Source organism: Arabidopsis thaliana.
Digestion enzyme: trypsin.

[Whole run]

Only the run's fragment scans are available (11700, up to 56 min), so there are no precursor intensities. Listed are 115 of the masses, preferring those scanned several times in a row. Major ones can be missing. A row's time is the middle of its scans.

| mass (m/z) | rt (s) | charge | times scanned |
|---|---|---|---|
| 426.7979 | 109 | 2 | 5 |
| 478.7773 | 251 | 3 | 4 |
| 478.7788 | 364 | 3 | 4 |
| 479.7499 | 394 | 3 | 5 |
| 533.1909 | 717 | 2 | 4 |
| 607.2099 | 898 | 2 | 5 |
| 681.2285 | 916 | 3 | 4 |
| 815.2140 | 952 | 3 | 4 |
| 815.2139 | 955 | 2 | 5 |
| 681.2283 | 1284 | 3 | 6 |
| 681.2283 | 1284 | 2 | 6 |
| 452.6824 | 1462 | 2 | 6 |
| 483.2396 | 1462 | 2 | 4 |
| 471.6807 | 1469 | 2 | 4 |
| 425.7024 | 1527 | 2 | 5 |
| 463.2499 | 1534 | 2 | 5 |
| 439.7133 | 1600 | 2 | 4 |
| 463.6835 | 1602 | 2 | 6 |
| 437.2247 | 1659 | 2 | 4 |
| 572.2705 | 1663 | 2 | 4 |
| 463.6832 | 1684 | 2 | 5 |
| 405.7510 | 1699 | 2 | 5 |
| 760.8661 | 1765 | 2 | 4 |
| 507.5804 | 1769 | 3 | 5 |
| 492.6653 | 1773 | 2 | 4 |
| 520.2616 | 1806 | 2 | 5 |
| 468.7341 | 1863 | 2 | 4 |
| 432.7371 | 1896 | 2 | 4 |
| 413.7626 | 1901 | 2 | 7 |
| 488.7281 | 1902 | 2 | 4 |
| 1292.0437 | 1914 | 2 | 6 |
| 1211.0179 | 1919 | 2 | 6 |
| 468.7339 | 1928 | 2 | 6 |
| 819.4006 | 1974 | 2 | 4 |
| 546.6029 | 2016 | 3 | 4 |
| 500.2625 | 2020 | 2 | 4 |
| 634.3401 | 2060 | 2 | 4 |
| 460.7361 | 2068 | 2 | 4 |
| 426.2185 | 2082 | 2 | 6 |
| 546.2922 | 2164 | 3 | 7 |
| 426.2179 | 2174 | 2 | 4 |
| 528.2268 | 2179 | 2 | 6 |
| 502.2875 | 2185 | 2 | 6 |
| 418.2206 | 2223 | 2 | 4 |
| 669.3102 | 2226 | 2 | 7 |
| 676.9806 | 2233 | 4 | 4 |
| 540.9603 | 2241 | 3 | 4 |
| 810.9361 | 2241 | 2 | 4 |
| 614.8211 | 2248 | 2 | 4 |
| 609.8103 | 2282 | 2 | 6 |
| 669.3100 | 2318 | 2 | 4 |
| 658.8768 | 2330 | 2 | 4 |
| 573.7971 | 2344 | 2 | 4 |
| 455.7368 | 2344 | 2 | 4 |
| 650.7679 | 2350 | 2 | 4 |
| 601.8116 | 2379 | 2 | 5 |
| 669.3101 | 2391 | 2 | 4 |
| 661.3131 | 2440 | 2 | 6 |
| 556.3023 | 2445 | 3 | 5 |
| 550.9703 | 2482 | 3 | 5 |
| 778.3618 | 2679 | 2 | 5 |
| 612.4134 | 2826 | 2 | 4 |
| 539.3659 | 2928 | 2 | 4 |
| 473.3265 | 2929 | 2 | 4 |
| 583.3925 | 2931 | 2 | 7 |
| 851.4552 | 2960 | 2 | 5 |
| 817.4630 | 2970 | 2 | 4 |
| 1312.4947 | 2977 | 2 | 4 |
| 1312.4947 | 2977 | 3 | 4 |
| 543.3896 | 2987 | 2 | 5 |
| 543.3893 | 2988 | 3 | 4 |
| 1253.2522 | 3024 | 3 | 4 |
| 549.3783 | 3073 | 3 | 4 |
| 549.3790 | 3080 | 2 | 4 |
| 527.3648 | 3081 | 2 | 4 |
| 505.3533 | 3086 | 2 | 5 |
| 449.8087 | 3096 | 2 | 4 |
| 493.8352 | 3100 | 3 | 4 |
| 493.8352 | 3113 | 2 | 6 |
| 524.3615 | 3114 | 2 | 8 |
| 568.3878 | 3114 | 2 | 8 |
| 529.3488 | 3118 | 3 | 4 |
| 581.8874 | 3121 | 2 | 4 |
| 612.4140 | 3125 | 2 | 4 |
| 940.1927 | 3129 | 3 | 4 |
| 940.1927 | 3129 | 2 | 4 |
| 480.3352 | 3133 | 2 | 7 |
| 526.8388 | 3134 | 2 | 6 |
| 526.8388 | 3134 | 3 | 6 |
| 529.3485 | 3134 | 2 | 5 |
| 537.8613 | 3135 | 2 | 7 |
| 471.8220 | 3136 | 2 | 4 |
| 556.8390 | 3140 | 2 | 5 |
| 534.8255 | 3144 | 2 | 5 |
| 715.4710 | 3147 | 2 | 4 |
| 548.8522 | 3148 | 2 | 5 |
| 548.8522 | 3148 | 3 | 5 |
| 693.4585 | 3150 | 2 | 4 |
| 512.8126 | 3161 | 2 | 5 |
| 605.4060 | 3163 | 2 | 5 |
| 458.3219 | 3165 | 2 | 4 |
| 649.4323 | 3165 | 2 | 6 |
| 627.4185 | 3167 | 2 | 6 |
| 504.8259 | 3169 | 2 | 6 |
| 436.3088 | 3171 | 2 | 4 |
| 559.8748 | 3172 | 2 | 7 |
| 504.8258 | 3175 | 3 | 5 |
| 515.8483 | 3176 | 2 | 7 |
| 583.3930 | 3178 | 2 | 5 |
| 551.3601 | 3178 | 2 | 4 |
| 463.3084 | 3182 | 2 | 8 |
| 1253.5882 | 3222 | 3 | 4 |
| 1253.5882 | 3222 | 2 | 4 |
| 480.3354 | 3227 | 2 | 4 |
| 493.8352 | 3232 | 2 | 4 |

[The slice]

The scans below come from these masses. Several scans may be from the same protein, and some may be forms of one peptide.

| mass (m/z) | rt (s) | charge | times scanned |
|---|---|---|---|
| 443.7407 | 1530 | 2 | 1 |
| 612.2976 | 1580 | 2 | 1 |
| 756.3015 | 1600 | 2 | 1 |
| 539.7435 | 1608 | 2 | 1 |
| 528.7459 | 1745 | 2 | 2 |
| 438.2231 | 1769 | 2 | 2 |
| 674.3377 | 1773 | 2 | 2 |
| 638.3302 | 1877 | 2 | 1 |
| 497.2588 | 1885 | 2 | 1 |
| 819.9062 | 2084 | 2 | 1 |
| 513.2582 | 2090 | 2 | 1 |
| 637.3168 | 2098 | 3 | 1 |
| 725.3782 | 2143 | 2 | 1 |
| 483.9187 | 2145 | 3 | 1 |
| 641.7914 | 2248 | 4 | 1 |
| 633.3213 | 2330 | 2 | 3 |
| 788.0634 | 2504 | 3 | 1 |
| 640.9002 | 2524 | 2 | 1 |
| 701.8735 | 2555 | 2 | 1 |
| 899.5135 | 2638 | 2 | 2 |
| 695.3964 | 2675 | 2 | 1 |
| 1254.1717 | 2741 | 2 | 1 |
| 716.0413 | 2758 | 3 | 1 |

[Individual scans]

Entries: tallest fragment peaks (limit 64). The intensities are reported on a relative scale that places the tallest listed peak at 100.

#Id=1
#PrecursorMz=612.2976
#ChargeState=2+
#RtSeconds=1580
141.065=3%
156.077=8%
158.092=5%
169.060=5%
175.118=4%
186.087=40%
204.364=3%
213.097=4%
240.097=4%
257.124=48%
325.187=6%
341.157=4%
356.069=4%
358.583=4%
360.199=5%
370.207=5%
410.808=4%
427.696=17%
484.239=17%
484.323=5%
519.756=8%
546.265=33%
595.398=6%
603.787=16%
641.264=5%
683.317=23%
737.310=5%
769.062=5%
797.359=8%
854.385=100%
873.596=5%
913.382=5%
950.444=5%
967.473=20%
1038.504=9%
Sequence: ANAIGNHGEQGR (0.99)
Source protein: hypothetical protein (AT9943_LOCUS9995, A0A7G2EKT6)
Annotation: y1 (175.12), y3 (360.20), y5 (546.27), y6 (683.32), y7 (797.36), y8 (854.39), y8(2+) (427.70), y9 (967.47), y9(2+) (484.24), y10 (1038.50), y10(2+) (519.76), b2 (186.09), b3 (257.12), b4 (370.21), y9-17 (950.44), b2-17 (169.06), b3-17 (240.10), a2 (158.09), precursor-17(2+) (603.79)

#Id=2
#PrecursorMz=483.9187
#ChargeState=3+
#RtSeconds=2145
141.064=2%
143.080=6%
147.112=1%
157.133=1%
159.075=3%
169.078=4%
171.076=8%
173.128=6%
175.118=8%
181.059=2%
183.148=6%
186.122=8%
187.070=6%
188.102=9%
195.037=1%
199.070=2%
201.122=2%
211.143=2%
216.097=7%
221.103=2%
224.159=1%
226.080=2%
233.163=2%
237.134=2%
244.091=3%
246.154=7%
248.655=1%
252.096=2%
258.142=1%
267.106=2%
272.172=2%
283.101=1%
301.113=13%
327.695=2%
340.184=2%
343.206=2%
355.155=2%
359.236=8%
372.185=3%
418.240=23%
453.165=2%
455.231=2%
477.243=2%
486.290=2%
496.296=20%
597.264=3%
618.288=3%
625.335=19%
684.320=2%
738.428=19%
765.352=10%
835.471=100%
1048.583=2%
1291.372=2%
Sequence: NTGENVPLEHIAR (0.99)
Source protein: Eukaryotic translation initiation factor 3 subunit K (TIF3K1, Q9SZA3)
Annotation: y1 (175.12), y2 (246.15), y3 (359.24), y4 (496.30), y4(2+) (248.66), y5 (625.34), y6 (738.43), y7 (835.47), y7(2+) (418.24), y9 (1048.58), b2 (216.10), b2-17 (199.07), b6-18 (597.26), a2 (188.10), internal-TG-18 (141.06), internal-TG (159.08), internal-PL-28 (183.15), internal-GE (187.07), internal-PL (211.14), internal-EN-18 (226.08), internal-EN (244.09), internal-EH (267.11), internal-GEN-18 (283.10), internal-GEN (301.11), internal-PLE (340.18), internal-PLEH (477.24)

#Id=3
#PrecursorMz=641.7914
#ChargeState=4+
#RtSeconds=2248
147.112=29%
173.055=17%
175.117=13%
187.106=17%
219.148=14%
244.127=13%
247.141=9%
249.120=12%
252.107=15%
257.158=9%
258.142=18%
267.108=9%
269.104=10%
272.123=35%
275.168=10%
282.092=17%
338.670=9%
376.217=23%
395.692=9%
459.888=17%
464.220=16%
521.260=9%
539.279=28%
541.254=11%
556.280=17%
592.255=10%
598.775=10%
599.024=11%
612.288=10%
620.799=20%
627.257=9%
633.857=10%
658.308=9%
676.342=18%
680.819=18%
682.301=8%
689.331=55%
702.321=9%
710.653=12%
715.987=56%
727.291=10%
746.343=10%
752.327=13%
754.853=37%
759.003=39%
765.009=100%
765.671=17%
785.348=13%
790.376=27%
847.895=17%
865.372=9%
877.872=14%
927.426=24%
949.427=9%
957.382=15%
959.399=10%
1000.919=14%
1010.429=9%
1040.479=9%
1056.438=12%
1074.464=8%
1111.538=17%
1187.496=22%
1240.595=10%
Sequence: no peptide assigned

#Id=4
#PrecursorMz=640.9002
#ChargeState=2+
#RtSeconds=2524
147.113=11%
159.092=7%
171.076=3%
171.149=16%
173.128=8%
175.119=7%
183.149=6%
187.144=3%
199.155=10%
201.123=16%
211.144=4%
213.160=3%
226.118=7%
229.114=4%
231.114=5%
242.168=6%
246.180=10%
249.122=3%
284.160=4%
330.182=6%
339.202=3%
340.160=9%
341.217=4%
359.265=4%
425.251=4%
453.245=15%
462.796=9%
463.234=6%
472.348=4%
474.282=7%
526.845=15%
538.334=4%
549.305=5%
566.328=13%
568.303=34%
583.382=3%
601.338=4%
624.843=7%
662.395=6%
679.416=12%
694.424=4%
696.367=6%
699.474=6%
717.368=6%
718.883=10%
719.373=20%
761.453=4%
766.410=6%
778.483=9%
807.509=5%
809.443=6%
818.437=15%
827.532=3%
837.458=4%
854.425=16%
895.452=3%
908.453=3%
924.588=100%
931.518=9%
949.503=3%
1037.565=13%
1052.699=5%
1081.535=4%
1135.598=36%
Sequence: DLKPQNLLLVK (0.99)
Source protein: Cyclin-dependent kinase B1-1 (CDKB1-1, P25859)
Annotation: y1 (147.11), y2 (246.18), y3 (359.27), y4 (472.35), y6 (699.47), y7 (827.53), y8 (924.59), y8(2+) (462.80), y9(2+) (526.85), y10(2+) (583.38), b2 (229.11), b6 (696.37), b7 (809.44), b3-18 (339.20), a2 (201.12), internal-PQN (340.16), internal-NLL (341.22), internal-PQNL (453.25), internal-PQNLL (566.33), internal-PQNLLL (679.42)

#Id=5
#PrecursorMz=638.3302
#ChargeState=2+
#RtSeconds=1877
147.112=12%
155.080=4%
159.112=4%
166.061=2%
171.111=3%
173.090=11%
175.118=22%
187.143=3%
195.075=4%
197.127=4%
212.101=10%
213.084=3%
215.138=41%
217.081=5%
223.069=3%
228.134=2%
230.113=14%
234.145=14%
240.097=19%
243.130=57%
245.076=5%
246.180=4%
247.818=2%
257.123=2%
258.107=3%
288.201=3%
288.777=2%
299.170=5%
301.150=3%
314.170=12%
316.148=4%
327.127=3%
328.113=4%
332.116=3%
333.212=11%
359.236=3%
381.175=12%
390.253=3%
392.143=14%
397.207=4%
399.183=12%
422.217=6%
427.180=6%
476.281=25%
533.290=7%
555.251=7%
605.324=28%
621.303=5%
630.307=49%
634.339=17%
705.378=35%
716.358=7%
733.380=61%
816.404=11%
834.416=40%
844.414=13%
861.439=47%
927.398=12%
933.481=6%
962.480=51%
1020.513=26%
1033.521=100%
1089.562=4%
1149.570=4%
Sequence: LEATQQESTIR (0.99)
Source protein: DUF724 domain-containing protein 3 (DUF3, Q9FZD9)
Annotation: y1 (175.12), y2 (288.20), y4 (476.28), y5 (605.32), y6 (733.38), y7 (861.44), y8 (962.48), y9 (1033.52), b2 (243.13), b3 (314.17), y6-17 (716.36), y7-17 (844.41), y7-18(2+) (422.22), b4-18 (397.21), a2 (215.14), internal-AT-18 (155.08), internal-AT (173.09), internal-TQ-18 (212.10), internal-ES (217.08), internal-TQ (230.11), internal-QQ (257.12), internal-ATQ (301.15)
Probable co-eluting peptide: QESVEATAEVSK (2+, m/z 639.31): y1 (147.11), y2 (234.15), b2 (258.11), y3 (333.21), y5 (533.29), y6 (634.34), y7 (705.38), y8 (834.42), y9 (933.48), y10 (1020.51)

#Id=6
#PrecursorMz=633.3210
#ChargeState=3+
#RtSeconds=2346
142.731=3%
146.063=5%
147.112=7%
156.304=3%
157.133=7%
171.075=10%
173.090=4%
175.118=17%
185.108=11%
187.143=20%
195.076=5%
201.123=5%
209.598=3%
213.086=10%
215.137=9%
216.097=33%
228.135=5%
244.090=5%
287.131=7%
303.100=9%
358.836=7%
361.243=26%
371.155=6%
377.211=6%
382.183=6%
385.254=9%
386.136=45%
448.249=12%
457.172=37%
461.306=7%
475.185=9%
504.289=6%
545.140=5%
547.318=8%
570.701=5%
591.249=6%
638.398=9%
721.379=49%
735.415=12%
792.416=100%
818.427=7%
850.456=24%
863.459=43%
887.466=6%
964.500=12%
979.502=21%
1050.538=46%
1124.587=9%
Sequence: no peptide assigned

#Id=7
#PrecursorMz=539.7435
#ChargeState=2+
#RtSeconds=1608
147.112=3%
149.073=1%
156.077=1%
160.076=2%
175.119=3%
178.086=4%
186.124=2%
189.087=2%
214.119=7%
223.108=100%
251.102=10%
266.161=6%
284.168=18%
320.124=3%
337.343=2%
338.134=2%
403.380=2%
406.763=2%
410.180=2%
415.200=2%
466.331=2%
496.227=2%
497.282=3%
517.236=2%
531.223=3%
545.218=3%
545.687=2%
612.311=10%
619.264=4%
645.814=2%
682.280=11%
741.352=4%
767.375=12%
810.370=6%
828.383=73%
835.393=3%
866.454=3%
Sequence: SYSEDNVHK (0.99)
Source protein: YTH domain-containing family protein (At3g13060, A0A384LL64)
Annotation: y1 (147.11), y2 (284.17), y4 (497.28), y5 (612.31), y6 (741.35), y7 (828.38), y8(2+) (496.23), b2 (251.10), b3 (338.13), y2-18 (266.16), y7-18 (810.37), b3-18 (320.12), a2 (223.11), internal-NV-28 (186.12), internal-NV (214.12)

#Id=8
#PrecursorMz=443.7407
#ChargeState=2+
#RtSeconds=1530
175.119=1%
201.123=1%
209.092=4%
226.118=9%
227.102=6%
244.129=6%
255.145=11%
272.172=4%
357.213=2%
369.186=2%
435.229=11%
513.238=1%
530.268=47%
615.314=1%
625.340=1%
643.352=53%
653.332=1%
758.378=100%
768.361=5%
Sequence: KDISGNPR (0.99)
Source protein: Heat shock 70 kDa protein 3 (HSP70-3, O65719)
Annotation: y1 (175.12), y2 (272.17), y5 (530.27), y6 (643.35), y7 (758.38), b2 (244.13), b3 (357.21), b6 (615.31), y2-17 (255.15), y3-17 (369.19), y5-17 (513.24), y6-18 (625.34), b2-18 (226.12), b2-17 (227.10), precursor-17(2+) (435.23), internal-IS (201.12)

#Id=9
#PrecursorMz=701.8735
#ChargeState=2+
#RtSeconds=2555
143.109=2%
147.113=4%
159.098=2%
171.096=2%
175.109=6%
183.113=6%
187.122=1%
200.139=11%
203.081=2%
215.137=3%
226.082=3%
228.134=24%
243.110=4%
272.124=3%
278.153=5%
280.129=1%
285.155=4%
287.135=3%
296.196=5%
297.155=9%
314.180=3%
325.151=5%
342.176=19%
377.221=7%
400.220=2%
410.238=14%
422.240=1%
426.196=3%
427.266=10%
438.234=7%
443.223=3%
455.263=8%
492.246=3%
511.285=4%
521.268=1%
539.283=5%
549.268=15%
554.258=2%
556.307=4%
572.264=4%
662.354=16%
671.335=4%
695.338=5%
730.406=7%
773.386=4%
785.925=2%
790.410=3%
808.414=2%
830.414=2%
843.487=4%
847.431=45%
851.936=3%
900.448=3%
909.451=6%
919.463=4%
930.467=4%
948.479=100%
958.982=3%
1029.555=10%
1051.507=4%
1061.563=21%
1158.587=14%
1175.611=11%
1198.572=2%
Sequence: GGLNITGQLGDVMK (0.99)
Source protein: Lon protease homolog 1, mitochondrial (LON1, P93655)
Annotation: y1 (147.11), y2 (278.15), y3 (377.22), y4 (492.25), y5 (549.27), y6 (662.35), y7 (790.41), y8 (847.43), y9 (948.48), y10 (1061.56), y11 (1175.61), b3 (228.13), b4 (342.18), b5 (455.26), b6 (556.31), y7-17 (773.39), y8-17 (830.41), y9-18 (930.47), y11-17 (1158.59), b4-17 (325.15), b5-17 (438.23), b6-17 (539.28), a3 (200.14), a4 (314.18), a5 (427.27), internal-IT (215.14), internal-GDV (272.12), internal-GLN (285.16), internal-TGQ (287.14), internal-ITGQ (400.22)

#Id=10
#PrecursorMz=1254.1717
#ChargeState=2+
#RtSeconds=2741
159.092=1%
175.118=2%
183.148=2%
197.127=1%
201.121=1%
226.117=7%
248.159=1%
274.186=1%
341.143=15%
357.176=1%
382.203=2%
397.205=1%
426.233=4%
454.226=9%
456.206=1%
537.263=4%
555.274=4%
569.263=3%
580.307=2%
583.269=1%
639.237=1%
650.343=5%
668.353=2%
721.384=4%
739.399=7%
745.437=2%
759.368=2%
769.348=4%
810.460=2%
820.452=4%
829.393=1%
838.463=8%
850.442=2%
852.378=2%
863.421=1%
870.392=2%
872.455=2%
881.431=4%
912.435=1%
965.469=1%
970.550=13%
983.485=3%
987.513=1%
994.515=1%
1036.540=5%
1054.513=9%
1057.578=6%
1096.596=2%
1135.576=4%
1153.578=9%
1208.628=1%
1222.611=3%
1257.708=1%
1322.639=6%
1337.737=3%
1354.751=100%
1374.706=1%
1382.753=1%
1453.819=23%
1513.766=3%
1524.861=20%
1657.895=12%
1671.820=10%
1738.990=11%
Sequence: WEPQDLTLAVPSLSPQGVDLLTK (0.99)
Source protein: Cyclin-dependent kinase B1-1 (CDKB1-1, P25859)
Annotation: y2 (248.16), y7 (745.44), y9 (970.55), y10 (1057.58), y12 (1257.71), y13 (1354.75), y14 (1453.82), y15 (1524.86), y17 (1738.99), y21(2+) (1096.60), b6 (769.35), b7 (870.39), b8 (983.49), b9 (1054.51), b10 (1153.58), y13-17 (1337.74), y16-18(2+) (810.46), b5-17 (639.24), b7-18 (852.38), b8-18 (965.47), b10-18 (1135.58), internal-VP (197.13), internal-SL (201.12), internal-PQ (226.12), internal-PQD (341.14), internal-QDL (357.18), internal-LSPQ (426.23), internal-PQDL (454.23), internal-PQDLT (555.27), internal-PQDLTL (668.35), W immonium (159.09)

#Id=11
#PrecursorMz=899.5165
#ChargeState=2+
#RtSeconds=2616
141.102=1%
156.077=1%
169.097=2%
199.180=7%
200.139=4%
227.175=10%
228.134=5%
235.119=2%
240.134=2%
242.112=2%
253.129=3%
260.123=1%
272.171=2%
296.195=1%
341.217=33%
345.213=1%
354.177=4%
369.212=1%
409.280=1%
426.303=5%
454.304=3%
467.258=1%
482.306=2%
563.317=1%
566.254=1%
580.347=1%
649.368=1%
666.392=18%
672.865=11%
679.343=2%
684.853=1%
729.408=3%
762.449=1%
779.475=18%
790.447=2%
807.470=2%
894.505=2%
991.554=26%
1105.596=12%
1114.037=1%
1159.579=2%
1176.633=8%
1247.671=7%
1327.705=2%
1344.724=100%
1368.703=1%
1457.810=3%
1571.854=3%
Sequence: unknown

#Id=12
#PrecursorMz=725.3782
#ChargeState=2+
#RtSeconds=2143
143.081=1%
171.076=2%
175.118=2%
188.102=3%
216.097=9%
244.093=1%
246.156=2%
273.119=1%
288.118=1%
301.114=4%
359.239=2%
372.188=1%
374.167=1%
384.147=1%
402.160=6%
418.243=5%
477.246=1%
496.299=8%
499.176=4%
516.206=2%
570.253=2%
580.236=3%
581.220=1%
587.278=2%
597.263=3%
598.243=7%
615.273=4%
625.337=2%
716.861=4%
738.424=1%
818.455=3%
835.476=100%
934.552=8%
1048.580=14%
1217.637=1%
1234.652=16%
The same neutral mass as scan 2, in a different charge state and at about the same time. Shared peaks include scan 2's y2, y3, y4, y5, y6, y7, y7(2+) and y9.
Sequence: NTGENVPLEHIAR (0.99)
Source protein: Eukaryotic translation initiation factor 3 subunit K (TIF3K1, Q9SZA3)
Annotation: y1 (175.12), y2 (246.16), y3 (359.24), y4 (496.30), y5 (625.34), y6 (738.42), y7 (835.48), y7(2+) (418.24), y8 (934.55), y9 (1048.58), y11 (1234.65), b2 (216.10), b3 (273.12), b4 (402.16), b5 (516.21), b6 (615.27), y7-17 (818.46), y11-17 (1217.64), b4-18 (384.15), b5-17 (499.18), b6-18 (597.26), b6-17 (598.24), a2 (188.10), a4 (374.17), a6 (587.28), precursor-17(2+) (716.86), internal-EN (244.09), internal-TGE (288.12), internal-GEN (301.11), internal-PLEH (477.25)

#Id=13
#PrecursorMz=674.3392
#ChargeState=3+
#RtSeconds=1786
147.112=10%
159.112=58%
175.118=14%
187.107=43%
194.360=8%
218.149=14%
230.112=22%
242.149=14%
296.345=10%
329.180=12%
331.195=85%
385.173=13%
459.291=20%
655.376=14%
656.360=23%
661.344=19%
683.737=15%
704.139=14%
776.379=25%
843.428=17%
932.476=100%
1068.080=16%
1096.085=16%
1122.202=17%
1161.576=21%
Sequence: no peptide assigned

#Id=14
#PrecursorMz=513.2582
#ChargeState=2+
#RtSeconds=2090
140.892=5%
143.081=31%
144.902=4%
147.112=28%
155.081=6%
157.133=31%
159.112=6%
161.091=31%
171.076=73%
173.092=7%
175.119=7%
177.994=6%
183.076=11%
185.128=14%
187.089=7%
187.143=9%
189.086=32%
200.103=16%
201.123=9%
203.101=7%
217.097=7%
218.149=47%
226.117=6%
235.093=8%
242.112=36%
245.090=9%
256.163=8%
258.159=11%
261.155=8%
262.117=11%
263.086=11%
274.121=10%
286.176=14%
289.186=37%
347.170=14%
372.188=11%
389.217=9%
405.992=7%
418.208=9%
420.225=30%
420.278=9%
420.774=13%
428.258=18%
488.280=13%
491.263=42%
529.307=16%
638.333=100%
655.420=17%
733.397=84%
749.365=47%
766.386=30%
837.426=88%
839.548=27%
Sequence: no confident match

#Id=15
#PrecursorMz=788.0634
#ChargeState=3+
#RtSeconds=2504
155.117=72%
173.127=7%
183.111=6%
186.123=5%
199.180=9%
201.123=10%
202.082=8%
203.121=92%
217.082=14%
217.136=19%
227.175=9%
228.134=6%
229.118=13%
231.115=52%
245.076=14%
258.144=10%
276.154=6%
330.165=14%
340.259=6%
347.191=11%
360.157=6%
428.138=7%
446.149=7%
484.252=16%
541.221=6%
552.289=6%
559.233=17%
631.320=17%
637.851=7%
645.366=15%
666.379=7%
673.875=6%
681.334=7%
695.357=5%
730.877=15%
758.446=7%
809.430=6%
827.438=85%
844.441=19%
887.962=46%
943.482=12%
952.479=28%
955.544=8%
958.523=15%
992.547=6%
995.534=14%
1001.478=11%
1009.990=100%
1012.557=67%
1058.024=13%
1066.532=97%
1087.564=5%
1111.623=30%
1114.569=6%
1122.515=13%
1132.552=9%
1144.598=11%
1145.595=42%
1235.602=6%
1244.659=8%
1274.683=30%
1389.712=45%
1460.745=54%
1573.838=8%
Sequence: VMIDESNLADYVGKPVFHAEK (0.99)
Source protein: Lon protease homolog 1, mitochondrial (LON1, P93655)
Annotation: y2 (276.15), y3 (347.19), y4 (484.25), y5 (631.32), y7 (827.44), y9 (1012.56), y10 (1111.62), y11 (1274.68), y11(2+) (637.85), y12 (1389.71), y12(2+) (695.36), y13 (1460.75), y13(2+) (730.88), y14 (1573.84), y15(2+) (844.44), y16(2+) (887.96), y17(2+) (952.48), y18(2+) (1009.99), y19(2+) (1066.53), b2 (231.12), y2-18 (258.14), y3-17 (330.17), y7-18 (809.43), y9-17 (995.53), y17-18(2+) (943.48), y18-17(2+) (1001.48), y19-17(2+) (1058.02), a2 (203.12), internal-GK (186.12), internal-ID-28 (201.12), internal-SN (202.08), internal-NL (228.13), internal-ID (229.12), internal-DE (245.08), internal-MID (360.16), internal-DESN (446.15), internal-PVFHA (552.29), internal-PVFHAE (681.33)
Probable co-eluting peptide: TDLVGEAELGSVVQR (2+, m/z 786.92): b2 (217.08), y6 (645.37), y7 (758.45), y9 (958.52), y10 (1087.56), y11 (1144.60)

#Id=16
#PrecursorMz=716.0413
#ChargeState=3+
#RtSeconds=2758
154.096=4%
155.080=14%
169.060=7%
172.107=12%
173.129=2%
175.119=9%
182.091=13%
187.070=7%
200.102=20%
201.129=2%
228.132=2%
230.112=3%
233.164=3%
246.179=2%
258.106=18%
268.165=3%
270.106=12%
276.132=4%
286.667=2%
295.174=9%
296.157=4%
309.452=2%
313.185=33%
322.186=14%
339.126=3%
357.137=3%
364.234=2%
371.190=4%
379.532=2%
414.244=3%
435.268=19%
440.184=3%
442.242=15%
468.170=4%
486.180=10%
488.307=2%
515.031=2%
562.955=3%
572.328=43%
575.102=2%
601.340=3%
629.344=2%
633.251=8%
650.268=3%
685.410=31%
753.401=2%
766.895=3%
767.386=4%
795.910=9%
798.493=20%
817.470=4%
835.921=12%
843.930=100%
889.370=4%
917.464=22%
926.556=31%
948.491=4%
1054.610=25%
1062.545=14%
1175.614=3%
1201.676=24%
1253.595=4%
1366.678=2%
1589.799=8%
Sequence: QALFPGDSEFQQLLHIFR (0.99)
Source protein: Cyclin-dependent kinase B1-1 (CDKB1-1, P25859) (or a close relative)
Annotation: y1 (175.12), y2 (322.19), y3 (435.27), y4 (572.33), y4(2+) (286.67), y5 (685.41), y6 (798.49), y7 (926.56), y8 (1054.61), y9 (1201.68), y9(2+) (601.34), y12(2+) (766.90), y13 (1589.80), y14(2+) (843.93), y15(2+) (917.46), b2 (200.10), b3 (313.19), b2-18 (182.09), b3-18 (295.17), b3-17 (296.16), b4-18 (442.24), a2 (172.11), internal-PG (155.08), internal-PGD (270.11), internal-FQ (276.13), internal-PGDS (357.14), internal-LLH (364.23), internal-PGDSE (486.18), internal-PGDSEF (633.25)

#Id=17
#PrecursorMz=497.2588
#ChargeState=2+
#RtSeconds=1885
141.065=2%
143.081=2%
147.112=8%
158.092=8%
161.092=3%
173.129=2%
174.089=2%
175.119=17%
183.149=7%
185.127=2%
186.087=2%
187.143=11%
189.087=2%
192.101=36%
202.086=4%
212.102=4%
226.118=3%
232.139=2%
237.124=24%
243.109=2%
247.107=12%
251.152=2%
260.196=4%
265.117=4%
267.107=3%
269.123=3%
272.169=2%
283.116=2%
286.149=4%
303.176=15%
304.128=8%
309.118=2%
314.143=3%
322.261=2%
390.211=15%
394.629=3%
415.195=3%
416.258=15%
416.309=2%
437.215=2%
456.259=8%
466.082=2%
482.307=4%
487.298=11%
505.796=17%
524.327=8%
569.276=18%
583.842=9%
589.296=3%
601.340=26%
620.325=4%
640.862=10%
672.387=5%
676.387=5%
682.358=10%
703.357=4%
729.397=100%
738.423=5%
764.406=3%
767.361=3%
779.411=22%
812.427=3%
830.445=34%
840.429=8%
Sequence: YTGANAIAGR (0.99)
Source protein: Small ribosomal subunit protein uS2z (RPSaA, Q08682)
Annotation: y1 (175.12), y2 (232.14), y3 (303.18), y4 (416.26), y5 (487.30), y6 (601.34), y8 (729.40), y9 (830.45), b2 (265.12), y1-17 (158.09), y3-17 (286.15), y9-18 (812.43), b2-18 (247.11), b3-18 (304.13), a2 (237.12), internal-AI (185.13), internal-AN (186.09), internal-GAN (243.11), internal-GANA (314.14)

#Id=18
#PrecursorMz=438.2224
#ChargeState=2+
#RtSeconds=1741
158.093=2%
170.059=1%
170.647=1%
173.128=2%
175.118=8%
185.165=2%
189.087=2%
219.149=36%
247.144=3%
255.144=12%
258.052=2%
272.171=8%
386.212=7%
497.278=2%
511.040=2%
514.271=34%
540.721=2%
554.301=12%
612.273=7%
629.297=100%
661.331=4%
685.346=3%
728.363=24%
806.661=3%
Sequence: FVDQNPR (0.99)
Source protein: Pentatricopeptide repeat-containing protein At3g15590, mitochondrial (At3g15590, Q9LRP6)
Annotation: y1 (175.12), y2 (272.17), y3 (386.21), y4 (514.27), y5 (629.30), y6 (728.36), b2 (247.14), y1-17 (158.09), y2-17 (255.14), y5-17 (612.27), a2 (219.15)

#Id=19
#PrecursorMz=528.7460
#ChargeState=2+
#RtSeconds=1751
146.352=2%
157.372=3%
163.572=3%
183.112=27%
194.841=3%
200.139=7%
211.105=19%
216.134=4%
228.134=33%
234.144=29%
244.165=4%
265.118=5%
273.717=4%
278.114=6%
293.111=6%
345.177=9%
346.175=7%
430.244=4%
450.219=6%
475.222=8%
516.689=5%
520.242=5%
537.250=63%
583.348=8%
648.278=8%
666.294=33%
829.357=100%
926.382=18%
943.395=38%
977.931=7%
Sequence: LNYESSESK (0.99)
Source protein: U1 small nuclear ribonucleoprotein 70 kDa (RNU1, Q42404)
Annotation: y2 (234.14), y4 (450.22), y5 (537.25), y6 (666.29), y7 (829.36), y8 (943.40), b2 (228.13), b4 (520.24), y2-18 (216.13), y3-18 (345.18), y6-18 (648.28), b2-17 (211.11), a2 (200.14), internal-YE-28 (265.12), internal-NY (278.11), internal-YE (293.11)

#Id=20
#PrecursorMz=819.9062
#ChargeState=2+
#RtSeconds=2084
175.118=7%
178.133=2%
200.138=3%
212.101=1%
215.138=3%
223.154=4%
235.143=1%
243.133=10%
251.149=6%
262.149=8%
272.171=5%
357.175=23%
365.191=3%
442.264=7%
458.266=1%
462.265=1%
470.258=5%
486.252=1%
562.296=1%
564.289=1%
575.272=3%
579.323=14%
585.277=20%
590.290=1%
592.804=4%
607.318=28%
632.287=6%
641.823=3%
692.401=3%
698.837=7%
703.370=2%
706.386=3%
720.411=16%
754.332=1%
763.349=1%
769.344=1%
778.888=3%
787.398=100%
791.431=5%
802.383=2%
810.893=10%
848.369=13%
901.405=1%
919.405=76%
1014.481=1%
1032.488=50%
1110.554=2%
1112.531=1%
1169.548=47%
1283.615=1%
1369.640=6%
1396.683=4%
Sequence: LENIHIAESGPSESR (0.99)
Source protein: Uncharacterized protein F15D2.28 (F15D2.28, Q9C7R4)
Annotation: y1 (175.12), y2 (262.15), y5 (575.27), y8 (848.37), y9 (919.41), y10 (1032.49), y11 (1169.55), y11(2+) (585.28), y12(2+) (641.82), y13 (1396.68), y13(2+) (698.84), b2 (243.13), b3 (357.18), b4 (470.26), b5 (607.32), b7 (791.43), y10-18 (1014.48), b5-17 (590.29), b6-17 (703.37), a2 (215.14), a4 (442.26), a5 (579.32), precursor-18(2+) (810.89), internal-IH-28 (223.15), internal-IH (251.15), internal-NIH (365.19)

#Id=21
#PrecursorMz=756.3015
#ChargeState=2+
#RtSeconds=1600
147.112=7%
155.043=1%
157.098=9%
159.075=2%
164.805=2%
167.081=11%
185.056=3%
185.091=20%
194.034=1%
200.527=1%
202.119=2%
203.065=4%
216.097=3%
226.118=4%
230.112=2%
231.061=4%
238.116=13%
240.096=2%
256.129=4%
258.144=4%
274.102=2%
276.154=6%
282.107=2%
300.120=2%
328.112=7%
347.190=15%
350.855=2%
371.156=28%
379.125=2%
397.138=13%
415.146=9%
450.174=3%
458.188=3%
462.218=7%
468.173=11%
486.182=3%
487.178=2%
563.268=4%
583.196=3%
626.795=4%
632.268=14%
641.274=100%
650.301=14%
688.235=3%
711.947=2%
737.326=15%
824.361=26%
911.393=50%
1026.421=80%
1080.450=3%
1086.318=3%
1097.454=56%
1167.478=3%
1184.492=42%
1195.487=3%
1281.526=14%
Sequence: DDPSADSSSSTDAEK (0.99)
Source protein: Lon protease homolog 1, mitochondrial (LON1, P93655)
Annotation: y1 (147.11), y2 (276.15), y3 (347.19), y4 (462.22), y5 (563.27), y6 (650.30), y7 (737.33), y8 (824.36), y9 (911.39), y10 (1026.42), y11 (1097.45), y12 (1184.49), y13 (1281.53), y13(2+) (641.27), b2 (231.06), b3 (328.11), b4 (415.15), b5 (486.18), b7 (688.24), y2-18 (258.14), y12-17 (1167.48), y13-18(2+) (632.27), b4-18 (397.14), b5-18 (468.17), b6-18 (583.20), a2 (203.07), a3 (300.12), a5 (458.19), internal-PS-28 (157.10), internal-SA (159.08), internal-PS-18 (167.08), internal-PS (185.09), internal-PSA-18 (238.12), internal-PSA (256.13), internal-SAD (274.10), internal-DPSA (371.16)

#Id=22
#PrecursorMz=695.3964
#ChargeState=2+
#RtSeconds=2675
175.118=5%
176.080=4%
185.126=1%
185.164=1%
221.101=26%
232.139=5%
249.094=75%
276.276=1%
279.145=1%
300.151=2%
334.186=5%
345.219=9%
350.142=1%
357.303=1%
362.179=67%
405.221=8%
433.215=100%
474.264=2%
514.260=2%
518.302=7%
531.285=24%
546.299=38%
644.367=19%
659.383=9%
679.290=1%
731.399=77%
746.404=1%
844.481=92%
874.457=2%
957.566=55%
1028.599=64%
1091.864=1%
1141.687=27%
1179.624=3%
Sequence: [Gln->pyro-Glu]-QHLALLSLGEIGR (0.99)
Source protein: Cullin-associated NEDD8-dissociated protein 1 (CAND1, Q8L5Y6)
Annotation: y1 (175.12), y2 (232.14), y3 (345.22), y4 (474.26), y5 (531.29), y6 (644.37), y7 (731.40), y8 (844.48), y9 (957.57), y10 (1028.60), y11 (1141.69), b2 (249.09), b3 (362.18), b4 (433.22), b5 (546.30), b6 (659.38), y5-17 (514.26), a2 (221.10), a3 (334.19), a4 (405.22), a5 (518.30), internal-LA (185.13), internal-LGE (300.15)

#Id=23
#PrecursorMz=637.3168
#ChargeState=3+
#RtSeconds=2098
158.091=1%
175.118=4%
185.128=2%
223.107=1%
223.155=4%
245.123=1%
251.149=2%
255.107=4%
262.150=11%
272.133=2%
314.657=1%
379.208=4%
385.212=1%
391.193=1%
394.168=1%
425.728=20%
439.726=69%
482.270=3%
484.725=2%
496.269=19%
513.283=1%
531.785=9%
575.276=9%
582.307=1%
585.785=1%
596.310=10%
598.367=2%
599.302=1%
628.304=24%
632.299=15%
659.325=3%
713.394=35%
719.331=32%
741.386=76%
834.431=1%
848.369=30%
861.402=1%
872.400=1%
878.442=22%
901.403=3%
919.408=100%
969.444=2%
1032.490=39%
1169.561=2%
Relative to scan 20, the neutral mass is about 271.13 Da heavier. Recurring here: scan 20's y1, y2, y5, y8, y9, y10 and y11. Moved by the same mass: that scan's b3 to 628.30 (b5 here), b4 to 741.39 (b6 here), b5 to 878.44 (b7 here).
Sequence: DRLENIHIAESGPSESR (0.99)
Source protein: Uncharacterized protein F15D2.28 (F15D2.28, Q9C7R4)
Annotation: y1 (175.12), y2 (262.15), y3 (391.19), y5 (575.28), y6 (632.30), y7 (719.33), y8 (848.37), y9 (919.41), y10 (1032.49), y11 (1169.56), b2 (272.13), b5 (628.30), b5(2+) (314.66), b6 (741.39), b7 (878.44), b7(2+) (439.73), b8(2+) (496.27), b9(2+) (531.79), b10(2+) (596.31), y1-17 (158.09), y2-17 (245.12), y9-18 (901.40), b2-17 (255.11), b12-18(2+) (659.33), a6 (713.39), internal-IA (185.13), internal-IH-28 (223.16), internal-IH (251.15)

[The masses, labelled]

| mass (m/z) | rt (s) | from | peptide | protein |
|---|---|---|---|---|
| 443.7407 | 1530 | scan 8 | KDISGNPR | HSP70-3 |
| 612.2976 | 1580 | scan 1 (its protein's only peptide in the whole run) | ANAIGNHGEQGR | hypothetical protein (A0A7G2EKT6) (rests on one peptide) |
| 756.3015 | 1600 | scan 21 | DDPSADSSSSTDAEK | LON1 |
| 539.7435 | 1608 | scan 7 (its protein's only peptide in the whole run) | SYSEDNVHK | YTH domain-containing family protein (A0A384LL64) (rests on one peptide) |
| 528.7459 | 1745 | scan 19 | LNYESSESK | RNU1 |
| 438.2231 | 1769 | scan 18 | FVDQNPR | At3g15590 |
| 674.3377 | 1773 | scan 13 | not assigned | - |
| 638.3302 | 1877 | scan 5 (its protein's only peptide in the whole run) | LEATQQESTIR | DUF3 (rests on one peptide) |
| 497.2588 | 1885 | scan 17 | YTGANAIAGR | RPSaA |
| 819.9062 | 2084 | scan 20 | LENIHIAESGPSESR | F15D2.28 |
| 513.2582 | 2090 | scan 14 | not assigned | - |
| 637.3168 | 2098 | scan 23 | DRLENIHIAESGPSESR | F15D2.28 |
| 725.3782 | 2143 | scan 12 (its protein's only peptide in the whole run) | NTGENVPLEHIAR | TIF3K1 (rests on one peptide) |
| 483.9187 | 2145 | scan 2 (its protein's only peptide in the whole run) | NTGENVPLEHIAR | TIF3K1 (rests on one peptide) |
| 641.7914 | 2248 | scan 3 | not assigned | - |
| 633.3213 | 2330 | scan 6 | not assigned | - |
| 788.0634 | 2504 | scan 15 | VMIDESNLADYVGKPVFHAEK | LON1 |
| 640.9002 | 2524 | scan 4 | DLKPQNLLLVK | CDKB1-1 |
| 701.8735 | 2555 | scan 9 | GGLNITGQLGDVMK | LON1 |
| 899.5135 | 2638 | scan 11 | not assigned | - |
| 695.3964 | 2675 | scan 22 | [Gln->pyro-Glu]-QHLALLSLGEIGR | CAND1 |
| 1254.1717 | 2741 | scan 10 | WEPQDLTLAVPSLSPQGVDLLTK | CDKB1-1 |
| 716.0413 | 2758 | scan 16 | QALFPGDSEFQQLLHIFR | CDKB1-1 (or a close relative) |

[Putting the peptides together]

- Scans 4, 10 and 16: 3 peptides of Cyclin-dependent kinase B1-1 (CDKB1-1, P25859). These scans cover residues 142-152, 216-233 and 258-280 of its 309 residues. 1 of the peptides could also come from a close relative.
- Scans 9, 15 and 21: 3 peptides of Lon protease homolog 1, mitochondrial (LON1, P93655). These scans cover residues 147-161, 727-747 and 784-797 of its 940 residues.
- Scans 20 and 23: 2 peptides of Uncharacterized protein F15D2.28 (F15D2.28, Q9C7R4). These scans cover residues 304-320 of its 858 residues.